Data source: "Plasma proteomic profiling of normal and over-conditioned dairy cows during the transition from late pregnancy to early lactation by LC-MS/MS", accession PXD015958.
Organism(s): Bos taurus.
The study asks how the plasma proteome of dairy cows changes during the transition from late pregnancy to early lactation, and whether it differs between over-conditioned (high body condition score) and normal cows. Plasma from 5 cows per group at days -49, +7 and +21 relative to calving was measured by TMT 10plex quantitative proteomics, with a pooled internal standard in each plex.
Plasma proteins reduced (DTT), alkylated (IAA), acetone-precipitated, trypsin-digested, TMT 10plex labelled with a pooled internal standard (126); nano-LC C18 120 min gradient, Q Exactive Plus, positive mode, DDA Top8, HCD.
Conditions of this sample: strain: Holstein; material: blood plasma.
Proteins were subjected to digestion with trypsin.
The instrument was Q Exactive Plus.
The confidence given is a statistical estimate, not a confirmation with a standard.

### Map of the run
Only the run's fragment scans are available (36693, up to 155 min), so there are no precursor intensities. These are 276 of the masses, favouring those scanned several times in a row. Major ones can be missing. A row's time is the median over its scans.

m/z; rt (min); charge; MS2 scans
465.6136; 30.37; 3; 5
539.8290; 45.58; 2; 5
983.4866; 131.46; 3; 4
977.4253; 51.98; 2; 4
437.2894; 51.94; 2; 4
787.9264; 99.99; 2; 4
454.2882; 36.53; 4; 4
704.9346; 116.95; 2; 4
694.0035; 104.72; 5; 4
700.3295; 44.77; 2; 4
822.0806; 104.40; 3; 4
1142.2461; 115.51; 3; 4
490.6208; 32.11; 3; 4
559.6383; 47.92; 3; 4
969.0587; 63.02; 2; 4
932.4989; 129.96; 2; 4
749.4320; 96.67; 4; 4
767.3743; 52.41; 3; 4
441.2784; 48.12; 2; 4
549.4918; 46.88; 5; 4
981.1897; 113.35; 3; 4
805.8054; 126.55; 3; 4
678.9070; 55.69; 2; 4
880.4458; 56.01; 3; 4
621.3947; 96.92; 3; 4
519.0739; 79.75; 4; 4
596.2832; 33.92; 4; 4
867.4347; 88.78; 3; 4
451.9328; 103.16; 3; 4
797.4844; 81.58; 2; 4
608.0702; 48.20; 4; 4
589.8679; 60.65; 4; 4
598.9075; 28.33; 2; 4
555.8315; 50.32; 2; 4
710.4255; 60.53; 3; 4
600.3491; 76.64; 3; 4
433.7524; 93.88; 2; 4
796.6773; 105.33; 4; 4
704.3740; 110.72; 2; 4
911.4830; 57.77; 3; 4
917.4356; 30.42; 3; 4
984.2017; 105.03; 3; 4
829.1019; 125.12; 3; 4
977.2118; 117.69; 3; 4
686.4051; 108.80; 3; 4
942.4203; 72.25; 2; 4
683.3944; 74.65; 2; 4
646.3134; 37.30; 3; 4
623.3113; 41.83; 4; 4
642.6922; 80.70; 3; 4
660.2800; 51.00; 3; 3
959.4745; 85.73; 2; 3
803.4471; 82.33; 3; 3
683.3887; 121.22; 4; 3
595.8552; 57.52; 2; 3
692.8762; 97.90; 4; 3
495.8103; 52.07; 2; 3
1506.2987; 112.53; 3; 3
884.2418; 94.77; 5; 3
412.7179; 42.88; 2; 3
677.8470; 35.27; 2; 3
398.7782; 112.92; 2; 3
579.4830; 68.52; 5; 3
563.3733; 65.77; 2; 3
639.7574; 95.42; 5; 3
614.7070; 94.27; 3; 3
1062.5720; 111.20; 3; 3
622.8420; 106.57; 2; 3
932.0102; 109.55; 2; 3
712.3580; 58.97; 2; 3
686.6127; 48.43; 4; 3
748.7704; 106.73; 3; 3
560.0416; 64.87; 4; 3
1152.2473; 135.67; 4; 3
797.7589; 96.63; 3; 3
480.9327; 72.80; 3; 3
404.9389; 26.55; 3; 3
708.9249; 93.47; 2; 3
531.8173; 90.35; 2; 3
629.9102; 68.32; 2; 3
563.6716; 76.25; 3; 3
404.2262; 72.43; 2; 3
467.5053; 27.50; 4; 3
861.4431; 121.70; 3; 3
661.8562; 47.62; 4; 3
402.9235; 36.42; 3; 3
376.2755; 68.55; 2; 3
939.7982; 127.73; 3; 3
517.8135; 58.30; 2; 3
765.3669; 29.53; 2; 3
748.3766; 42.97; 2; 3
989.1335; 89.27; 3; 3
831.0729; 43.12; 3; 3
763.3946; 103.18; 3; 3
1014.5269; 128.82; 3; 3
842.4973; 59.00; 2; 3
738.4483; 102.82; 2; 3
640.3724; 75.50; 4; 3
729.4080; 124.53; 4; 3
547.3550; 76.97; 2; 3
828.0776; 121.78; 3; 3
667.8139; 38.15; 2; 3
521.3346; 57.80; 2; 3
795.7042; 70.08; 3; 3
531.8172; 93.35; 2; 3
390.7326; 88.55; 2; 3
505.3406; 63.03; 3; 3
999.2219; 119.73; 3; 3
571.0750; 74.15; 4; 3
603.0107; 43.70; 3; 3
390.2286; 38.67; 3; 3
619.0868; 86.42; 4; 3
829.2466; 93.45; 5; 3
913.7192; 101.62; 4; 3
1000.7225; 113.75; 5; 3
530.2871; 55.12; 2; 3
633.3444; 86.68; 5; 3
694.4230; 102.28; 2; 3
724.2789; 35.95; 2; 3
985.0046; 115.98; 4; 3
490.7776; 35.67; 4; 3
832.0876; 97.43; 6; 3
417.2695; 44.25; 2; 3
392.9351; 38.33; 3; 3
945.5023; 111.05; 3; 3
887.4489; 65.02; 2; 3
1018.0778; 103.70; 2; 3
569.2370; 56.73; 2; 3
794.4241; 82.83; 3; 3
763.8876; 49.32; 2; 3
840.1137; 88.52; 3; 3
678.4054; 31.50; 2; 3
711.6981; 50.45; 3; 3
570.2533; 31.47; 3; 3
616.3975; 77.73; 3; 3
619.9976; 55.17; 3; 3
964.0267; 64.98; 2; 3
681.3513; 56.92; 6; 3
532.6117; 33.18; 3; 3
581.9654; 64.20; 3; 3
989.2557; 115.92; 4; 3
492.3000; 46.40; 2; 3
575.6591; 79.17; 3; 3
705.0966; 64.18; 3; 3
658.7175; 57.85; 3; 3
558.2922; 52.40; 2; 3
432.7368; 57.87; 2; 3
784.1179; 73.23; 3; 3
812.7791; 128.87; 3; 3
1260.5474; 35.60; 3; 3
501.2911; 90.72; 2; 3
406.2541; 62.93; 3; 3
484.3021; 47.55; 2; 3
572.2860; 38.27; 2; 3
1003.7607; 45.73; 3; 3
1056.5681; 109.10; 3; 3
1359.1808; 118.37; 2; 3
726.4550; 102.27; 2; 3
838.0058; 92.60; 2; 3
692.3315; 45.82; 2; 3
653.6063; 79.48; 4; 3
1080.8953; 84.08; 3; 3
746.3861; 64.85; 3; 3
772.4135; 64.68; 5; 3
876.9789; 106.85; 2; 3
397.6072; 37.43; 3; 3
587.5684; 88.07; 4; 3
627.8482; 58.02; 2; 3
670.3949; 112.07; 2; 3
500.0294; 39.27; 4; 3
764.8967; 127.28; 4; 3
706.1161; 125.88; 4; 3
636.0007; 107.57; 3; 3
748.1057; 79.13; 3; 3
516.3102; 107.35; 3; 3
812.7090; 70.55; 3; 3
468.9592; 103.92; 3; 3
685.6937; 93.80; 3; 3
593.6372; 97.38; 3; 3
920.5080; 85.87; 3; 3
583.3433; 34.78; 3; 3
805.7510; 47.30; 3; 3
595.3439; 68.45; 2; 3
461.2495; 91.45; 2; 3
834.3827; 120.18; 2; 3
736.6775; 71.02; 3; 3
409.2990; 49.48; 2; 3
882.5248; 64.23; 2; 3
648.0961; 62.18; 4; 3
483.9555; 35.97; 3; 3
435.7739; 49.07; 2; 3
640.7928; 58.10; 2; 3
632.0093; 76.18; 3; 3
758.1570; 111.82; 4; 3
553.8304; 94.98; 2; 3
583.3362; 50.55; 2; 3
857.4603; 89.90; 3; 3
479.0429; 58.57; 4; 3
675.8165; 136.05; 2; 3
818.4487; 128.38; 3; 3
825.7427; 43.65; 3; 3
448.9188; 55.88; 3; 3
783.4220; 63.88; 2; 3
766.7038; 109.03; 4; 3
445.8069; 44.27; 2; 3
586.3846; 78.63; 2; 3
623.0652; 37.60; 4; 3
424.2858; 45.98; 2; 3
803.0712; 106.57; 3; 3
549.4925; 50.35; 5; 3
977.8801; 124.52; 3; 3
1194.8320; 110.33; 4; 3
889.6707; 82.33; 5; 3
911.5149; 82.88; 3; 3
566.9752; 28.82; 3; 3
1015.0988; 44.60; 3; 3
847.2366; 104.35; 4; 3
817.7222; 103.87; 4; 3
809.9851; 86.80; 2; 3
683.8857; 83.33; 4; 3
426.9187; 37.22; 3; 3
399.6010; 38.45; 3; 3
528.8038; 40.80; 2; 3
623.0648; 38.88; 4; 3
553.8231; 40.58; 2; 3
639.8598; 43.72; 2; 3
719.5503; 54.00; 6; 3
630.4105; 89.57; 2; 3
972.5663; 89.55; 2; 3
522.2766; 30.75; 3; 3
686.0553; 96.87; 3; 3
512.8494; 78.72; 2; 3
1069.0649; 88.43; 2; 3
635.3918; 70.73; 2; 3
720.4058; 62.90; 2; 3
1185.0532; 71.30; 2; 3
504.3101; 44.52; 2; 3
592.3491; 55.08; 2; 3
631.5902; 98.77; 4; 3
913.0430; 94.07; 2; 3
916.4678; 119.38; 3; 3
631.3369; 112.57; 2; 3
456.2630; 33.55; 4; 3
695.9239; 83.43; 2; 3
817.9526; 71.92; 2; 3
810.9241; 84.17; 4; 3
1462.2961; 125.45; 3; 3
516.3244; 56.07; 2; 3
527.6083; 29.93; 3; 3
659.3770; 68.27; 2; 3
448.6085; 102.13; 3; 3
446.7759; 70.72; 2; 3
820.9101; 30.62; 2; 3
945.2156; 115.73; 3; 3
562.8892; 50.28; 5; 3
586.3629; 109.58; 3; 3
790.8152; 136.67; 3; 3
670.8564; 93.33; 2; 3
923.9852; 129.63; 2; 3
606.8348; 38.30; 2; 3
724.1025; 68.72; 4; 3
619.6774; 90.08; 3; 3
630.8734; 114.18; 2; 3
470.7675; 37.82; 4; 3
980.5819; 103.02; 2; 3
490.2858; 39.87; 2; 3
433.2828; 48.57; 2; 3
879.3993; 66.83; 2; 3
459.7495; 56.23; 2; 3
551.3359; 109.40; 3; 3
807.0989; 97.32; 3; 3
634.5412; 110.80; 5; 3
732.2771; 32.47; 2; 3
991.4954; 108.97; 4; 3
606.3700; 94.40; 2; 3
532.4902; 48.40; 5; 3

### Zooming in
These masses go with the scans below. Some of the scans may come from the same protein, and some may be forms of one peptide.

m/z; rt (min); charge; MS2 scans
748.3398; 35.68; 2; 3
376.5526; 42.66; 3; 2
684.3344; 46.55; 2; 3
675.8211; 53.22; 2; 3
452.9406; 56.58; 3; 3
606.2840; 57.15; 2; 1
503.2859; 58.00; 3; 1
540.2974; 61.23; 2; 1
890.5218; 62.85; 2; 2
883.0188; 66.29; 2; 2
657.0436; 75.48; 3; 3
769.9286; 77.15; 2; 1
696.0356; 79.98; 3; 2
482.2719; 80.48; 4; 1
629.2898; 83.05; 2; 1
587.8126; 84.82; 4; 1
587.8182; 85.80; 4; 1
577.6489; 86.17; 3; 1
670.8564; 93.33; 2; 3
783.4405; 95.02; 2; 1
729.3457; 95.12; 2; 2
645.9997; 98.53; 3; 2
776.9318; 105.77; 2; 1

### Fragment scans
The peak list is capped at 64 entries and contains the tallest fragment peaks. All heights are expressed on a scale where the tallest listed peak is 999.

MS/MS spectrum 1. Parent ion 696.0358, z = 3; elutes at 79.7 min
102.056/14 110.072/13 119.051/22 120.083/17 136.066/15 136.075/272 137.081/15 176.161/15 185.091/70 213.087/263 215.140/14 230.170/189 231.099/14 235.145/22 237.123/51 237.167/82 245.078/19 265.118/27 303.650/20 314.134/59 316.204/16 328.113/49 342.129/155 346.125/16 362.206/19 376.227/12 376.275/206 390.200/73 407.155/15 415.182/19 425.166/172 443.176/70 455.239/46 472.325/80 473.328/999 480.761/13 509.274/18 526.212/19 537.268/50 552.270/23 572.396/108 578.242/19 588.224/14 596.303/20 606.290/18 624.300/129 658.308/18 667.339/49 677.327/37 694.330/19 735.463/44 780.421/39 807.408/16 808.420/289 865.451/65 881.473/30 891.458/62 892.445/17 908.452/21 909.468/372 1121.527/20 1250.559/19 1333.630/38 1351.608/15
Best match: [+229.1629]-C[+57.0215]FSALTPDETYVPK[+229.1629] (0.99)
Peak assignments:
- 376.28: y1
- 473.33: y2
- 237.17: y2 2+
- 572.40: y3
- 735.46: y4
- 390.20: b1
- 537.27: b2
- 624.30: b3
- 808.42: b5
- 909.47: b6
- 606.29: b3-H2O
- 677.33: b4-H2O
- 891.46: b6-H2O
- 1333.63: b10-H2O
- 362.21: a1
- 509.27: a2
- 596.30: a3
- 780.42: a5
- 881.47: a6
- 185.09: internal-PD-CO
- 213.09: internal-PD
- 215.14: internal-LT
- 231.10: internal-ET
- 237.12: internal-TY-CO
- 245.08: internal-DE
- 265.12: internal-TY
- 314.13: internal-TPD
- 328.11: internal-DET-H2O
- 342.13: internal-PDE
- 346.13: internal-DET
- 443.18: internal-TPDE
- 120.08: imm F
- 136.08: imm Y
- 230.17: cleaved tag
- 137.08: imm Y 13C

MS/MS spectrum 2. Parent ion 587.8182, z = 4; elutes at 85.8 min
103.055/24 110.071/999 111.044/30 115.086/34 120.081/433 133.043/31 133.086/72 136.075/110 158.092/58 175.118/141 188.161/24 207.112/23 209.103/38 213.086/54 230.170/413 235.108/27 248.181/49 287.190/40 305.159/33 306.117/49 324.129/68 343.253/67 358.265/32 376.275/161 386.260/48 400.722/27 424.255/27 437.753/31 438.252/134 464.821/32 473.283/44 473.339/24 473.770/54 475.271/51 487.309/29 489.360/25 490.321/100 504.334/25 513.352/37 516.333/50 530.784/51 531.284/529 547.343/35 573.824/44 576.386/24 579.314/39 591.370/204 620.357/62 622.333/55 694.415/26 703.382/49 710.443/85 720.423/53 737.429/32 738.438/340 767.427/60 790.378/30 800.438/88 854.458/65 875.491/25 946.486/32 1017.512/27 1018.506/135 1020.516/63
Best match: [+229.1629]-LFTFHADIC[+57.0215]TLPD[-18.0106]TEK[+229.1629] (0.30); alternatively [+229.1629]-LFTFHADIC[+57.0215]TLPDTE[-18.0106]K[+229.1629] (0.30); alternatively [+229.1629]-LFTFHADIC[+57.0215]TLPDT[-18.0106]EK[+229.1629] (0.30)
The peaks do not settle the modification site.
Peak assignments, taking the likeliest candidate:
- 376.28: y1
- 703.38: y4
- 800.44: y5
- 400.72: y5 2+
- 343.25: b1
- 490.32: b2
- 591.37: b3
- 738.44: b4
- 875.49: b5
- 438.25: b5 2+
- 473.77: b6 2+
- 531.28: b7 2+
- 358.27: y1-H2O
- 487.31: y2-H2O
- 720.42: b4-H2O
- 710.44: a4
- 209.10: internal-HA
- 324.13: internal-HAD
- 110.07: imm H
- 120.08: imm F
- 133.04: imm C(cam)
- 230.17: cleaved tag

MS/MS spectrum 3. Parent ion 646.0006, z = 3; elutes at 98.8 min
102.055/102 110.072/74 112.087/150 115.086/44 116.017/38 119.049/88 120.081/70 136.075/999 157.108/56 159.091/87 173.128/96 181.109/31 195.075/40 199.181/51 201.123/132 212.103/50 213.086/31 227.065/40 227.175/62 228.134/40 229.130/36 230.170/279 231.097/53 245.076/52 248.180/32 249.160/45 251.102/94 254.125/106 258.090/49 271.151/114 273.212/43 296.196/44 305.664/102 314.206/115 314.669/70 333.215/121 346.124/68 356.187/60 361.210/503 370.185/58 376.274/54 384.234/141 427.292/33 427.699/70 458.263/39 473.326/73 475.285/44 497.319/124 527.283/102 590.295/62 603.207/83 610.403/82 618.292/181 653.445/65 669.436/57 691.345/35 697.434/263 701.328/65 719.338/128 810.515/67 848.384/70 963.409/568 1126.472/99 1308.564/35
Best match: no reliable match

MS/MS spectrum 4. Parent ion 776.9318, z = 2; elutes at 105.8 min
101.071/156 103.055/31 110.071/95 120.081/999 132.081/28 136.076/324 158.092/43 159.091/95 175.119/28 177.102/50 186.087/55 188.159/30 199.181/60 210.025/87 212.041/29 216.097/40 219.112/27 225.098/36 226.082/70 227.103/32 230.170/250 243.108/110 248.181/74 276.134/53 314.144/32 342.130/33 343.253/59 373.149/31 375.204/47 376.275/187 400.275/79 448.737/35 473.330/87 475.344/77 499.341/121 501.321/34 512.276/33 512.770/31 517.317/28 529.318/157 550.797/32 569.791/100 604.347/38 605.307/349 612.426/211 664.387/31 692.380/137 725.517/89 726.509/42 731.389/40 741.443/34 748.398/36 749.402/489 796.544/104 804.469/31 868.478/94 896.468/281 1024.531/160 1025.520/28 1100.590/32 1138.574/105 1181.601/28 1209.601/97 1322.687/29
Best match: [+229.1629]-LGEYGFQNALIV (0.99)
Peak assignments:
- 804.47: y7
- 343.25: b1
- 400.28: b2
- 529.32: b3
- 692.38: b4
- 749.40: b5
- 896.47: b6
- 1024.53: b7
- 1138.57: b8
- 1209.60: b9
- 1322.69: b10
- 731.39: b5-H2O
- 501.32: a3
- 664.39: a4
- 868.48: a6
- 158.09: internal-NA-CO
- 186.09: internal-NA
- 243.11: internal-QN
- 276.13: internal-FQ
- 314.14: internal-QNA
- 101.07: imm Q
- 120.08: imm F
- 136.08: imm Y
- 230.17: cleaved tag

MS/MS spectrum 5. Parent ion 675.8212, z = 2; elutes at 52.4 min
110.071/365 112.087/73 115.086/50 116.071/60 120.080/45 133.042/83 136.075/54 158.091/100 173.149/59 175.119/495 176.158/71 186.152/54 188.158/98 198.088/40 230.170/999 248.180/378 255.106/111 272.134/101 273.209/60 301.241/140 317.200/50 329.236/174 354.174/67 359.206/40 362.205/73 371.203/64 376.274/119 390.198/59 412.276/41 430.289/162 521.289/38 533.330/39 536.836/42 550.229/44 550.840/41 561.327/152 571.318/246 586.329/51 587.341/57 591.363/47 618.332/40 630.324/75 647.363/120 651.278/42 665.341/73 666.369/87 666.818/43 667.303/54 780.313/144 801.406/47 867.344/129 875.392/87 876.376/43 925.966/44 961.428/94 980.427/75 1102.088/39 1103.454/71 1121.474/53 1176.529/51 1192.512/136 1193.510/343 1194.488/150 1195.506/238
Best match: [+229.1629]-C[+57.0215]C[+57.0215]TESLVN[-17.0265]R (0.75)
Peak assignments:
- 175.12: y1
- 272.13: y2
- 371.20: y3
- 571.32: y5
- 801.41: y7
- 961.43: y8
- 390.20: b1
- 550.23: b2
- 651.28: b3
- 780.31: b4
- 867.34: b5
- 980.43: b6
- 1176.53: b8
- 158.09: y1-NH3
- 255.11: y2-NH3
- 354.17: y3-NH3
- 362.21: a1
- 666.82: prec-H2O 2+
- 667.30: prec-NH3 2+
- 112.09: imm R-NH3
- 133.04: imm C(cam)
- 230.17: cleaved tag

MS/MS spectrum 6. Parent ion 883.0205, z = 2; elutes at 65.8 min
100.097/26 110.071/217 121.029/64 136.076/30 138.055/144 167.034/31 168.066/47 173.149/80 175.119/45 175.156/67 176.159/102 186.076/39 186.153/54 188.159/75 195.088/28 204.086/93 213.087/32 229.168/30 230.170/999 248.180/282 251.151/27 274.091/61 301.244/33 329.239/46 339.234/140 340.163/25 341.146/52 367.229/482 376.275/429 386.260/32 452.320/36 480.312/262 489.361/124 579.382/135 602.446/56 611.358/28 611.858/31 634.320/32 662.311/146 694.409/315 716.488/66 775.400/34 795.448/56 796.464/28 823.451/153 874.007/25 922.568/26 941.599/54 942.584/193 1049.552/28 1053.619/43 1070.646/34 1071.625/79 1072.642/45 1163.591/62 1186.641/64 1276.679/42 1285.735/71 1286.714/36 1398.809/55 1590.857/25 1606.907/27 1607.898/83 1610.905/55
Best match: [+229.1629]-HLVDEPQ[+0.9840]NLIK[+229.1629] (0.98)
Peak assignments:
- 376.28: y1
- 489.36: y2
- 602.45: y3
- 716.49: y4
- 942.58: y6
- 1071.63: y7
- 1186.64: y8
- 1285.74: y9
- 1398.81: y10
- 367.23: b1
- 480.31: b2
- 579.38: b3
- 694.41: b4
- 823.45: b5
- 1049.55: b7
- 1163.59: b8
- 1276.68: b9
- 1053.62: y7-H2O
- 339.23: a1
- 452.32: a2
- 874.01: prec-H2O 2+
- 341.15: internal-PQ[+0.9840]N
- 110.07: imm H
- 230.17: cleaved tag

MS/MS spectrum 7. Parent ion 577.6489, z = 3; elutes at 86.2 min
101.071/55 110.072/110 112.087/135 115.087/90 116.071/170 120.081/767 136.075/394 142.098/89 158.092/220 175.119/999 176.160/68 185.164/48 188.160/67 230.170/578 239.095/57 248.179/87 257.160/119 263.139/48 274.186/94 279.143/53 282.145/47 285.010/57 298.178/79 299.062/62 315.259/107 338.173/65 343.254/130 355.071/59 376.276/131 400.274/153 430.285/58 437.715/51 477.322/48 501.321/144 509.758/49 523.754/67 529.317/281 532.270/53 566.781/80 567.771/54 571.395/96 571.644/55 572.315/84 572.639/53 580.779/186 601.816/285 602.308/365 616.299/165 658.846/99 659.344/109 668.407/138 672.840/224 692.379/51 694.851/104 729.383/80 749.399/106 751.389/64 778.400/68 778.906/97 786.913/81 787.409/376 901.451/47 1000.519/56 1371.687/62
Best match: unknown

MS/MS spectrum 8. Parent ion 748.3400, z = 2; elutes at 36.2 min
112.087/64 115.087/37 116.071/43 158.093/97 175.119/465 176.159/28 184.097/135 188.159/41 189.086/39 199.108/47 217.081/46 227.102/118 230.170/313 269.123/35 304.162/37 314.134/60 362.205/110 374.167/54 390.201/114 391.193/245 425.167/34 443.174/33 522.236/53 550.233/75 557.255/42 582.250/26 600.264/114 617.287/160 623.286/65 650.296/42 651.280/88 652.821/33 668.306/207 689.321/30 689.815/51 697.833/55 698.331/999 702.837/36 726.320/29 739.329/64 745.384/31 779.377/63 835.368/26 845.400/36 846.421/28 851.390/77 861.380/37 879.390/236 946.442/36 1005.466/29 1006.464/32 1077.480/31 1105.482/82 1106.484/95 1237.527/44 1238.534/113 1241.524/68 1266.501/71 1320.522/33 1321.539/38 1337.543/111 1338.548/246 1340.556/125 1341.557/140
Best match: [+229.1629]-C[+57.0215]C[+57.0215]TK[+100.0160]PESER (0.90)
Peak assignments:
- 175.12: y1
- 304.16: y2
- 391.19: y3
- 617.29: y5
- 845.40: y6
- 946.44: y7
- 1106.48: y8
- 390.20: b1
- 550.23: b2
- 651.28: b3
- 879.39: b4
- 1105.48: b6
- 158.09: y1-NH3
- 374.17: y3-NH3
- 600.26: y5-NH3
- 861.38: b4-H2O
- 362.21: a1
- 522.24: a2
- 623.29: a3
- 851.39: a4
- 739.33: prec-H2O 2+
- 314.13: internal-PES
- 443.17: internal-PESE
- 112.09: imm R-NH3
- 230.17: cleaved tag

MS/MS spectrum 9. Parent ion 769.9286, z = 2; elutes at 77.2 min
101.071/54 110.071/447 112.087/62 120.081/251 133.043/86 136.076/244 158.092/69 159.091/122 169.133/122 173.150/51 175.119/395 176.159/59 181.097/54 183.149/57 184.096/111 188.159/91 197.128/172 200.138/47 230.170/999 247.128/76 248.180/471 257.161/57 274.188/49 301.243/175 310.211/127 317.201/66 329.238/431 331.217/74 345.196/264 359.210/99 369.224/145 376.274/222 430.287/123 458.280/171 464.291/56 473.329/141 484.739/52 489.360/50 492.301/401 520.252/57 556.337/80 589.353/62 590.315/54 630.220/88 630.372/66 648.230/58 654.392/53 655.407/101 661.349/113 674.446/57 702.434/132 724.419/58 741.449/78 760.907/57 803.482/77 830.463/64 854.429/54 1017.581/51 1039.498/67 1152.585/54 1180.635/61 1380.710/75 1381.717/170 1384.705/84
Best match: [+229.1629]-EYGFQNALIVR (0.90)
Peak assignments:
- 175.12: y1
- 274.19: y2
- 1017.58: y9
- 1180.64: y10
- 359.21: b1
- 854.43: b5
- 1039.50: b7
- 1152.59: b8
- 158.09: y1-NH3
- 257.16: y2-NH3
- 331.22: a1
- 101.07: imm Q
- 112.09: imm R-NH3
- 120.08: imm F
- 136.08: imm Y
- 230.17: cleaved tag

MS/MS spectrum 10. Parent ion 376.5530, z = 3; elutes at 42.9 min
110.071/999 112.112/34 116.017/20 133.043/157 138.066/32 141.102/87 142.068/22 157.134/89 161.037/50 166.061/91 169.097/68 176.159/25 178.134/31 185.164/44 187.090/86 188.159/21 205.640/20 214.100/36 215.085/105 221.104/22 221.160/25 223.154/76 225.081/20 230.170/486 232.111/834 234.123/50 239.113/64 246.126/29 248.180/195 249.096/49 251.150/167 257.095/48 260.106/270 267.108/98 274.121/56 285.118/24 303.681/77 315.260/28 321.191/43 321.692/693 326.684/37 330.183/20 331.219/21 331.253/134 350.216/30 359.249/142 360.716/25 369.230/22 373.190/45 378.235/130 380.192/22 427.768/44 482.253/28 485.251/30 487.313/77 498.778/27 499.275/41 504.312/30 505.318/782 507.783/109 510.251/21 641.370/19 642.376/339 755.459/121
Best match: LC[+57.0215]VLHEK[+229.1629] (0.98)
Peak assignments:
- 505.32: y2
- 642.38: y3
- 321.69: y3 2+
- 755.46: y4
- 378.24: y4 2+
- 427.77: y5 2+
- 507.78: y6 2+
- 274.12: b2
- 373.19: b3
- 359.25: y1-NH3
- 369.23: y4-H2O 2+
- 498.78: y6-H2O 2+
- 499.28: y6-NH3 2+
- 246.13: a2
- 223.15: internal-LH-CO
- 232.11: internal-C[+57.0215]V-CO
- 239.11: internal-HE-CO
- 249.10: internal-HE-H2O
- 251.15: internal-LH
- 260.11: internal-C[+57.0215]V
- 267.11: internal-HE
- 350.22: internal-VLH
- 380.19: internal-LHE
- 510.25: internal-C[+57.0215]VLH
- 110.07: imm H
- 133.04: imm C(cam)
- 230.17: cleaved tag

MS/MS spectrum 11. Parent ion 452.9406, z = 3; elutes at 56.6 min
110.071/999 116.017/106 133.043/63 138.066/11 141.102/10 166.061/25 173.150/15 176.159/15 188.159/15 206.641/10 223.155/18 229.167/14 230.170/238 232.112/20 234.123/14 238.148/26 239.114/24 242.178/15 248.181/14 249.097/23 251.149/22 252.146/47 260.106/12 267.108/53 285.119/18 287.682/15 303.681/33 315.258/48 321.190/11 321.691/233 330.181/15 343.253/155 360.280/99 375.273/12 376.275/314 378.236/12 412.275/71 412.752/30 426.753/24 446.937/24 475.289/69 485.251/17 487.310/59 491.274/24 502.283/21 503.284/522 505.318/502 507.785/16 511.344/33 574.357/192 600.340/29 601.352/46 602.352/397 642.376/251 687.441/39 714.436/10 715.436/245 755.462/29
Relative to scan 10, this peptide measures about 229.16 Da heavier. Recurring here: that scan's y2, y3, y3 2+, y4, y4 2+ and y6 2+. Moved by the same mass: that scan's b2 to 503.28, b3 to 602.35.
Best match: [+229.1629]-LC[+57.0215]VLHEK[+229.1629] (0.99)
Peak assignments:
- 376.28: y1
- 505.32: y2
- 642.38: y3
- 321.69: y3 2+
- 755.46: y4
- 378.24: y4 2+
- 507.79: y6 2+
- 343.25: b1
- 503.28: b2
- 602.35: b3
- 715.44: b4
- 426.75: b5 2+
- 491.27: b6 2+
- 487.31: y2-H2O
- 315.26: a1
- 475.29: a2
- 574.36: a3
- 687.44: a4
- 446.94: prec-H2O 3+
- 223.16: internal-LH-CO
- 232.11: internal-C[+57.0215]V-CO
- 239.11: internal-HE-CO
- 249.10: internal-HE-H2O
- 251.15: internal-LH
- 260.11: internal-C[+57.0215]V
- 267.11: internal-HE
- 110.07: imm H
- 133.04: imm C(cam)
- 230.17: cleaved tag

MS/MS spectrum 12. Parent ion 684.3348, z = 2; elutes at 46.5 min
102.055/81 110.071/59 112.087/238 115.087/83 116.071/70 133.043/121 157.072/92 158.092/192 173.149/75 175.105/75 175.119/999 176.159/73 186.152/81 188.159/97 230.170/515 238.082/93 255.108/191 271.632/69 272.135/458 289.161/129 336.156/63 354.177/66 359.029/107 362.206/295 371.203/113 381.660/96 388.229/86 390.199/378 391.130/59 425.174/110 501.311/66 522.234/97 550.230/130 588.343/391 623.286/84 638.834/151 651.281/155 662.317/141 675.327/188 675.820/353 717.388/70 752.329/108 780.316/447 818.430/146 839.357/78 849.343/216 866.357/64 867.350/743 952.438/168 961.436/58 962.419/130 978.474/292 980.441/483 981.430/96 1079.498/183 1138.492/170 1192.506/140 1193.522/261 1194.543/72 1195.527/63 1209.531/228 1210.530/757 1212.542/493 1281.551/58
Best match: [+229.1629]-C[+57.0215]C[+57.0215]TESLVNR (0.99)
Peak assignments:
- 175.12: y1
- 289.16: y2
- 388.23: y3
- 501.31: y4
- 588.34: y5
- 717.39: y6
- 818.43: y7
- 978.47: y8
- 390.20: b1
- 550.23: b2
- 651.28: b3
- 780.32: b4
- 867.35: b5
- 980.44: b6
- 1079.50: b7
- 158.09: y1-NH3
- 272.14: y2-NH3
- 371.20: y3-NH3
- 961.44: y8-NH3
- 849.34: b5-H2O
- 962.42: b6-H2O
- 362.21: a1
- 522.23: a2
- 623.29: a3
- 752.33: a4
- 839.36: a5
- 952.44: a6
- 675.33: prec-H2O 2+
- 675.82: prec-NH3 2+
- 102.06: imm E
- 112.09: imm R-NH3
- 133.04: imm C(cam)
- 230.17: cleaved tag

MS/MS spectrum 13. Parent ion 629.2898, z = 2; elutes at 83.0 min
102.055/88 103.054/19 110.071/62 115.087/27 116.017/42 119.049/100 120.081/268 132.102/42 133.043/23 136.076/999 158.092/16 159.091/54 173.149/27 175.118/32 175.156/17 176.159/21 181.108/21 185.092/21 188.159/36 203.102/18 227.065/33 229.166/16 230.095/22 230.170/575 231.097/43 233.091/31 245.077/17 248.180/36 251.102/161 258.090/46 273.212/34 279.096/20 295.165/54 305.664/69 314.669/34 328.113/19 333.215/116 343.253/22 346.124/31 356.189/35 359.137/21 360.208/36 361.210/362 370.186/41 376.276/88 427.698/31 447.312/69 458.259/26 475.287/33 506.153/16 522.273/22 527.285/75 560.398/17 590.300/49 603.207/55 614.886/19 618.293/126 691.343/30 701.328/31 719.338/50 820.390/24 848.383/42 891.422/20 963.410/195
Best match: [+229.1629]-MPC[+57.0215]TEDYL (0.99)
Peak assignments:
- 132.10: y1
- 295.17: y2
- 361.21: b1
- 458.26: b2
- 618.29: b3
- 719.34: b4
- 848.38: b5
- 963.41: b6
- 701.33: b4-H2O
- 333.22: a1
- 590.30: a3
- 691.34: a4
- 820.39: a5
- 203.10: internal-TE-CO
- 227.07: internal-ED-H2O
- 230.10: internal-PC[+57.0215]-CO
- 231.10: internal-TE
- 245.08: internal-ED
- 251.10: internal-DY-CO
- 258.09: internal-PC[+57.0215]
- 279.10: internal-DY
- 328.11: internal-TED-H2O
- 346.12: internal-TED
- 359.14: internal-PC[+57.0215]T
- 506.15: internal-C[+57.0215]TED
- 603.21: internal-PC[+57.0215]TED
- 102.06: imm E
- 133.04: imm C(cam)
- 136.08: imm Y
- 230.17: cleaved tag

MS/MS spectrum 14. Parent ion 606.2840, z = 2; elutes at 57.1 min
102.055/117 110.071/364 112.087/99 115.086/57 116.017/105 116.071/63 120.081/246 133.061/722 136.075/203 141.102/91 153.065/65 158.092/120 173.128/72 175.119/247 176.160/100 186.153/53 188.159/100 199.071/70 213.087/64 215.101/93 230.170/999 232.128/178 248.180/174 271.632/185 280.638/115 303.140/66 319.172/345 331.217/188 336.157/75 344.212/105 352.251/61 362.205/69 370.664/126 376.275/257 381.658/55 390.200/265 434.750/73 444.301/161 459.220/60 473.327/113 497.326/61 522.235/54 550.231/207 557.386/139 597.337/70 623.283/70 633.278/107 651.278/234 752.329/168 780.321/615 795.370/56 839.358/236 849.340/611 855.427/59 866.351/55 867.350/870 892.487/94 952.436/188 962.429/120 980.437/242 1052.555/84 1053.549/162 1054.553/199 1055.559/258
Against scan 12, this peptide measures about 156.10 Da lighter. Shared peaks include that scan's b1, b2, b3, b4, b5 and b6. Moved by the same mass: scan 12's y2 to 133.06 (y1 here), y3 to 232.13 (y2 here).
Best match: [+229.1629]-C[+57.0215]C[+57.0215]TESLVN (0.99)
Peak assignments:
- 133.06: y1
- 232.13: y2
- 390.20: b1
- 550.23: b2
- 651.28: b3
- 780.32: b4
- 867.35: b5
- 980.44: b6
- 215.10: y2-NH3
- 849.34: b5-H2O
- 962.43: b6-H2O
- 362.21: a1
- 522.24: a2
- 623.28: a3
- 752.33: a4
- 839.36: a5
- 952.44: a6
- 102.06: imm E
- 230.17: cleaved tag

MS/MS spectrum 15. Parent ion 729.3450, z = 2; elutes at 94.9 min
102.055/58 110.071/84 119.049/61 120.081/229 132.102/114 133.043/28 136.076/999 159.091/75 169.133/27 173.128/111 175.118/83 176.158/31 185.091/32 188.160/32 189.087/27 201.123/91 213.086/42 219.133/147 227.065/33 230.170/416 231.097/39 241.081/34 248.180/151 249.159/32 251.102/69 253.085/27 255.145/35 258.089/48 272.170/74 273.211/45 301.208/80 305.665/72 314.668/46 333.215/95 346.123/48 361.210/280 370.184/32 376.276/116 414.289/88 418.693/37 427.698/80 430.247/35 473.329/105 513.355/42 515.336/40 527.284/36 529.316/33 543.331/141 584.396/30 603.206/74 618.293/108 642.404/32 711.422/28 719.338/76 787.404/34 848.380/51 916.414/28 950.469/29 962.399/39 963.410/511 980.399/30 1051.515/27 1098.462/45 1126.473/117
Relative to scan 13, the neutral mass is about 200.11 Da heavier. The peaks in common include that scan's b1, b3, b4, b5, b6 and y1.
Best match: [+229.1629]-MPC[+57.0215]TEDYLSL (0.99)
Peak assignments:
- 132.10: y1
- 219.13: y2
- 361.21: b1
- 618.29: b3
- 719.34: b4
- 848.38: b5
- 963.41: b6
- 1126.47: b7
- 201.12: y2-H2O
- 333.22: a1
- 213.09: internal-TE-H2O
- 231.10: internal-TE
- 258.09: internal-PC[+57.0215]
- 346.12: internal-TED
- 603.21: internal-PC[+57.0215]TED
- 102.06: imm E
- 133.04: imm C(cam)
- 136.08: imm Y
- 230.17: cleaved tag

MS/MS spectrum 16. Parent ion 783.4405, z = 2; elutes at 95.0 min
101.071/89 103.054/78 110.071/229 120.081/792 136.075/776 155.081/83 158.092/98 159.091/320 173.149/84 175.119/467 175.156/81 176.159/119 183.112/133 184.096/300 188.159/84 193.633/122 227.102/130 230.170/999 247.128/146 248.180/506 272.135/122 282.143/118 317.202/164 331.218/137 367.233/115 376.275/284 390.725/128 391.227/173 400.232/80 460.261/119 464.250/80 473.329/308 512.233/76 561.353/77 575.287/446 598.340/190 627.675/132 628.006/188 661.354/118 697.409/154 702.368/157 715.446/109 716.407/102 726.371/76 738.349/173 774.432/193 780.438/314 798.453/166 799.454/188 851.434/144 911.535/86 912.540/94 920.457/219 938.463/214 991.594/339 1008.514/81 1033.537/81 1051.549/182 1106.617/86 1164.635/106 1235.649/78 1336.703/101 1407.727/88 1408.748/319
Best match: [+229.1629]-TEDYLSLILNR (0.99)
Peak assignments:
- 175.12: y1
- 715.45: y6
- 991.59: y8
- 1106.62: y9
- 331.22: b1
- 460.26: b2
- 575.29: b3
- 738.35: b4
- 851.43: b5
- 938.46: b6
- 1051.55: b7
- 1164.64: b8
- 158.09: y1-NH3
- 272.14: y2-NH3
- 920.46: b6-H2O
- 1033.54: b7-H2O
- 774.43: prec-H2O 2+
- 136.08: imm Y
- 230.17: cleaved tag

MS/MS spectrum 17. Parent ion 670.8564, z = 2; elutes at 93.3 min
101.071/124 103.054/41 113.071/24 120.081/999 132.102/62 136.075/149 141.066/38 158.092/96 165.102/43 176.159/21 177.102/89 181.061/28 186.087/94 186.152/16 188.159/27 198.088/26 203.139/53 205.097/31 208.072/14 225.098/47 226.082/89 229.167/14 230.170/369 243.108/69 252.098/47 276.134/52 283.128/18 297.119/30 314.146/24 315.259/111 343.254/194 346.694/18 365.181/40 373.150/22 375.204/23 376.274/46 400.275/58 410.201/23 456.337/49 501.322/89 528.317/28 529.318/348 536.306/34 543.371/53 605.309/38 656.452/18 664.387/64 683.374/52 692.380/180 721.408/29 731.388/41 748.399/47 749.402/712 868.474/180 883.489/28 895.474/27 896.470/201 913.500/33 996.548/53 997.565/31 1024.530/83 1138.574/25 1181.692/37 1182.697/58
Relative to scan 4, this peptide measures about 212.15 Da lighter. The peaks in common include scan 4's b1, b2, b3, b4, b5, b6, b7 and b8.
Best match: [+229.1629]-LGEYGFQNAL (0.99)
Peak assignments:
- 132.10: y1
- 203.14: y2
- 343.25: b1
- 400.28: b2
- 529.32: b3
- 692.38: b4
- 749.40: b5
- 896.47: b6
- 1024.53: b7
- 1138.57: b8
- 731.39: b5-H2O
- 315.26: a1
- 501.32: a3
- 664.39: a4
- 721.41: a5
- 868.47: a6
- 158.09: internal-NA-CO
- 177.10: internal-GF-CO
- 186.09: internal-NA
- 205.10: internal-GF
- 243.11: internal-QN
- 276.13: internal-FQ
- 314.15: internal-QNA
- 101.07: imm Q
- 120.08: imm F
- 136.08: imm Y
- 230.17: cleaved tag

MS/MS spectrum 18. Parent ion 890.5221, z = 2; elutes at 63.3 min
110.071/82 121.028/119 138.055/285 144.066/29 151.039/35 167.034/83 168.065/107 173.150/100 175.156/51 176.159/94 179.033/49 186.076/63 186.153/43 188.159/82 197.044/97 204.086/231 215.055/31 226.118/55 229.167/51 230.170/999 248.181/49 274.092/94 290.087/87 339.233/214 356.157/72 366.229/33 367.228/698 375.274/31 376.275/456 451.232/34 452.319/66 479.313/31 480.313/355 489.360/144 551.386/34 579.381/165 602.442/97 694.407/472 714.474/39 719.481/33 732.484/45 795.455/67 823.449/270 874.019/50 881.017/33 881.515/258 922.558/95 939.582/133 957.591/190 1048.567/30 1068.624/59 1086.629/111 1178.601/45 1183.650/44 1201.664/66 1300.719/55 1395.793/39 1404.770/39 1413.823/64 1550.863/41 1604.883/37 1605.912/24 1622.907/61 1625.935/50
Best match: no peptide assigned

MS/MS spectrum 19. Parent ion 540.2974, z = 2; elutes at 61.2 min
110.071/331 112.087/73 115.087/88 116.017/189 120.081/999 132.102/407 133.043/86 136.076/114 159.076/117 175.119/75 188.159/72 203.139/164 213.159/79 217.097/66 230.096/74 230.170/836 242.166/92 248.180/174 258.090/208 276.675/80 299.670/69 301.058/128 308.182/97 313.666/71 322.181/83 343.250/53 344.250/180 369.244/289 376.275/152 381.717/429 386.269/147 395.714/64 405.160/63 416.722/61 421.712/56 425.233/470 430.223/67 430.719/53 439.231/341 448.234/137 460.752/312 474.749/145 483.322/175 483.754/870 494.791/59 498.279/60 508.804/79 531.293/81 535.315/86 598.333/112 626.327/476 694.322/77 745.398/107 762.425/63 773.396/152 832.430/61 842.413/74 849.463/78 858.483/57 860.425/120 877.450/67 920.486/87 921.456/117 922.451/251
Best match: [+229.1629]-RPC[+57.0215]FSAL (0.95)
Peak assignments:
- 132.10: y1
- 203.14: y2
- 694.32: y6
- 386.27: b1
- 483.32: b2
- 395.71: b4 2+
- 877.45: b5
- 439.23: b5 2+
- 474.75: b6 2+
- 626.33: b3-NH3
- 773.40: b4-NH3
- 860.43: b5-NH3
- 430.22: b5-H2O 2+
- 430.72: b5-NH3 2+
- 849.46: a5
- 531.29: prec-H2O 2+
- 405.16: internal-PC[+57.0215]F
- 112.09: imm R-NH3
- 120.08: imm F
- 133.04: imm C(cam)
- 230.17: cleaved tag

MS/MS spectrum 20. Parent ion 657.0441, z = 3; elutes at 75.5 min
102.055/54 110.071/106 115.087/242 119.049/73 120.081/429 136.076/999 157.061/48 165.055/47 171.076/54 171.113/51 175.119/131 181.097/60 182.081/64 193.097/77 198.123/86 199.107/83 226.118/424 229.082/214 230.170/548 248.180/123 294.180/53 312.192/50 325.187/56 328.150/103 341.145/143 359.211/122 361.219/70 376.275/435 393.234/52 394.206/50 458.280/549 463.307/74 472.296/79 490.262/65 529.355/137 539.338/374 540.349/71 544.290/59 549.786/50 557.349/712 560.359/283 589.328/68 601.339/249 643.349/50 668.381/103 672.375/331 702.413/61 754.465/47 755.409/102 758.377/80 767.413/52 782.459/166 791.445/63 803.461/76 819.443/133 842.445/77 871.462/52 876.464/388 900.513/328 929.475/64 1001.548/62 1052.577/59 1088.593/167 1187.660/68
Best match: [+229.1629]-K[+100.0160]VPQVSTPTLVEVSR (0.90)
Peak assignments:
- 175.12: y1
- 361.22: y3
- 490.26: y4
- 589.33: y5
- 702.41: y6
- 803.46: y7
- 900.51: y8
- 1088.59: y10
- 1187.66: y11
- 458.28: b1
- 557.35: b2
- 782.46: b4
- 539.34: b2-H2O
- 1052.58: b7-NH3
- 529.36: a2
- 754.47: a4
- 294.18: internal-PTL-H2O
- 312.19: internal-PTL
- 325.19: internal-VPQ
- 102.06: imm E
- 230.17: cleaved tag

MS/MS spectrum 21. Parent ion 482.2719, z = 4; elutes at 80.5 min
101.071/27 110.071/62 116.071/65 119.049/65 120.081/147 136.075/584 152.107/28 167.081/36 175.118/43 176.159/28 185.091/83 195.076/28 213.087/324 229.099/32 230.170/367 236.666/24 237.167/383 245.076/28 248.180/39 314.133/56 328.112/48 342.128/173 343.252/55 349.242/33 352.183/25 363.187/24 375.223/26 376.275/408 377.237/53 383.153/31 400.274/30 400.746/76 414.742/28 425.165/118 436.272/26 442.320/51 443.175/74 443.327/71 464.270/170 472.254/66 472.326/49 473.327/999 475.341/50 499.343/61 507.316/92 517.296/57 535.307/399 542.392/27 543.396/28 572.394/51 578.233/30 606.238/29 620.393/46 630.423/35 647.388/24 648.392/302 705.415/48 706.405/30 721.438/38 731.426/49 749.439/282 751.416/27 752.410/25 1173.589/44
Compared with scan 1, the neutral mass is about 160.03 Da lighter. The peaks in common include that scan's y1, y2, y2 2+ and y3. Moved by the same mass: scan 1's b2 to 377.24 (b1 here), b3 to 464.27 (b2 here), b5 to 648.39 (b4 here), b6 to 749.44 (b5 here).
Best match: [+229.1629]-FSALTPDETYVPK[+229.1629] (0.99)
Peak assignments:
- 376.28: y1
- 473.33: y2
- 237.17: y2 2+
- 572.39: y3
- 377.24: b1
- 464.27: b2
- 535.31: b3
- 648.39: b4
- 749.44: b5
- 517.30: b3-H2O
- 731.43: b5-H2O
- 1173.59: b9-H2O
- 349.24: a1
- 436.27: a2
- 507.32: a3
- 620.39: a4
- 185.09: internal-PD-CO
- 213.09: internal-PD
- 245.08: internal-DE
- 314.13: internal-TPD
- 342.13: internal-PDE
- 443.18: internal-TPDE
- 606.24: internal-PDETY
- 120.08: imm F
- 136.08: imm Y
- 230.17: cleaved tag

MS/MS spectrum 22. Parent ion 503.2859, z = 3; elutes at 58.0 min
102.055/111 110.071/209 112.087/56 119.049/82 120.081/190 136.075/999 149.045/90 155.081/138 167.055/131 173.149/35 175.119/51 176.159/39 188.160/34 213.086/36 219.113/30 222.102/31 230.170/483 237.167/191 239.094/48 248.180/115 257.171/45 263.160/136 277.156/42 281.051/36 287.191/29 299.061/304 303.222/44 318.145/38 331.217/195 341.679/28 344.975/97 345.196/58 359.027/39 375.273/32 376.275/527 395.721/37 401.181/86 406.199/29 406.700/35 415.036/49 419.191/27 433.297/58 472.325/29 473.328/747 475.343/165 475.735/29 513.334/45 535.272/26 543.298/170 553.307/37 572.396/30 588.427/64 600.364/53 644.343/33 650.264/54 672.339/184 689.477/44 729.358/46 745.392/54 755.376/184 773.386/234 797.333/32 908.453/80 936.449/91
Against scan 21, this peptide measures about 418.22 Da lighter. Recurring here: scan 21's y1, y2, y2 2+ and y3. Shifted by that mass: that scan's b5 to 331.22 (b1 here).
Best match: [+229.1629]-TPDETYVPK[+229.1629] (0.99)
Peak assignments:
- 376.28: y1
- 473.33: y2
- 237.17: y2 2+
- 572.40: y3
- 331.22: b1
- 543.30: b3
- 672.34: b4
- 773.39: b5
- 936.45: b6
- 755.38: b5-H2O
- 303.22: a1
- 644.34: a4
- 745.39: a5
- 908.45: a6
- 213.09: internal-PD
- 102.06: imm E
- 136.08: imm Y
- 230.17: cleaved tag

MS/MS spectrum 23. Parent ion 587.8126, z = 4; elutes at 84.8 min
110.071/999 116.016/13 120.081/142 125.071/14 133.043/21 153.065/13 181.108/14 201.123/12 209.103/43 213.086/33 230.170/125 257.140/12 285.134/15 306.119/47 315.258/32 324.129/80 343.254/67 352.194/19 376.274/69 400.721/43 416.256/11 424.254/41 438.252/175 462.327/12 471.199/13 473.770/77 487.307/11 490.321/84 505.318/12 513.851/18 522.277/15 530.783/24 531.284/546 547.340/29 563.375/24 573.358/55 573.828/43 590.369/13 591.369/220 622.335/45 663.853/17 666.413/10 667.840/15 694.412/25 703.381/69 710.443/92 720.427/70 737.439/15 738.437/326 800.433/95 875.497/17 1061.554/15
Best match: [+229.1629]-LFTFHADIC[+57.0215]TLPD[-18.0106]TEK[+229.1629] (0.45); alternatively [+229.1629]-LFTFHADIC[+57.0215]TLPDT[-18.0106]EK[+229.1629] (0.40)
The peaks do not settle the modification site.
Peak assignments, taking the likeliest candidate:
- 376.27: y1
- 505.32: y2
- 703.38: y4
- 352.19: y4 2+
- 800.43: y5
- 400.72: y5 2+
- 343.25: b1
- 490.32: b2
- 591.37: b3
- 738.44: b4
- 875.50: b5
- 438.25: b5 2+
- 473.77: b6 2+
- 1061.55: b7
- 531.28: b7 2+
- 667.84: b9 2+
- 487.31: y2-H2O
- 573.36: b3-H2O
- 720.43: b4-H2O
- 522.28: b7-H2O 2+
- 315.26: a1
- 462.33: a2
- 563.38: a3
- 710.44: a4
- 181.11: internal-HA-CO
- 209.10: internal-HA
- 257.14: internal-FH-CO
- 285.13: internal-FH
- 324.13: internal-HAD
- 471.20: internal-FHAD
- 110.07: imm H
- 120.08: imm F
- 133.04: imm C(cam)
- 230.17: cleaved tag

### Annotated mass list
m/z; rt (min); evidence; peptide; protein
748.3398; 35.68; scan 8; [+229.1629]-C[+57.0215]C[+57.0215]TK[+100.0160]PESER; ALB
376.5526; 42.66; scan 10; LC[+57.0215]VLHEK[+229.1629]; ALB
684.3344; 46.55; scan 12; [+229.1629]-C[+57.0215]C[+57.0215]TESLVNR; ALB
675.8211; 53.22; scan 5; [+229.1629]-C[+57.0215]C[+57.0215]TESLVN[-17.0265]R (uncertain); ALB, if the peptide is right
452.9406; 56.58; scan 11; [+229.1629]-LC[+57.0215]VLHEK[+229.1629]; ALB
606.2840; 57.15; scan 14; [+229.1629]-C[+57.0215]C[+57.0215]TESLVN; ALB
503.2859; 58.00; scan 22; [+229.1629]-TPDETYVPK[+229.1629]; ALB
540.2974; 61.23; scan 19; [+229.1629]-RPC[+57.0215]FSAL; ALB
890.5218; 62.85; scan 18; unassigned; -
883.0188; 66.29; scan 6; [+229.1629]-HLVDEPQ[+0.9840]NLIK[+229.1629]; ALB
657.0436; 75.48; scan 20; [+229.1629]-K[+100.0160]VPQVSTPTLVEVSR; ALB
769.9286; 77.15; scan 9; [+229.1629]-EYGFQNALIVR; ALB
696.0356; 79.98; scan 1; [+229.1629]-C[+57.0215]FSALTPDETYVPK[+229.1629]; ALB
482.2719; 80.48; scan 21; [+229.1629]-FSALTPDETYVPK[+229.1629]; ALB
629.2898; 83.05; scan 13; [+229.1629]-MPC[+57.0215]TEDYL; ALB
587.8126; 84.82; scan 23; [+229.1629]-LFTFHADIC[+57.0215]TLPD[-18.0106]TEK[+229.1629] (site uncertain); ALB
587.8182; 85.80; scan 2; [+229.1629]-LFTFHADIC[+57.0215]TLPD[-18.0106]TEK[+229.1629] (site uncertain); ALB
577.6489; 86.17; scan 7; unassigned; -
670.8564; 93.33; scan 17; [+229.1629]-LGEYGFQNAL; ALB
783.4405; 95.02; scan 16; [+229.1629]-TEDYLSLILNR; ALB
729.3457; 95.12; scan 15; [+229.1629]-MPC[+57.0215]TEDYLSL; ALB
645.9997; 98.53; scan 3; unassigned; -
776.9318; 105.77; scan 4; [+229.1629]-LGEYGFQNALIV; ALB

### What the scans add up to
- Scans 1, 2, 4, 6, 8, 9, 10, 11, 12, 13, 14, 15, 16, 17, 19, 20, 21, 22 and 23: 17 peptides of Albumin (ALB, P02769). These scans cover residues 402-412, 421-433, 437-451, 460-489, 499-523 and 529-544 of its 607 residues. Scan 5 may belong here too.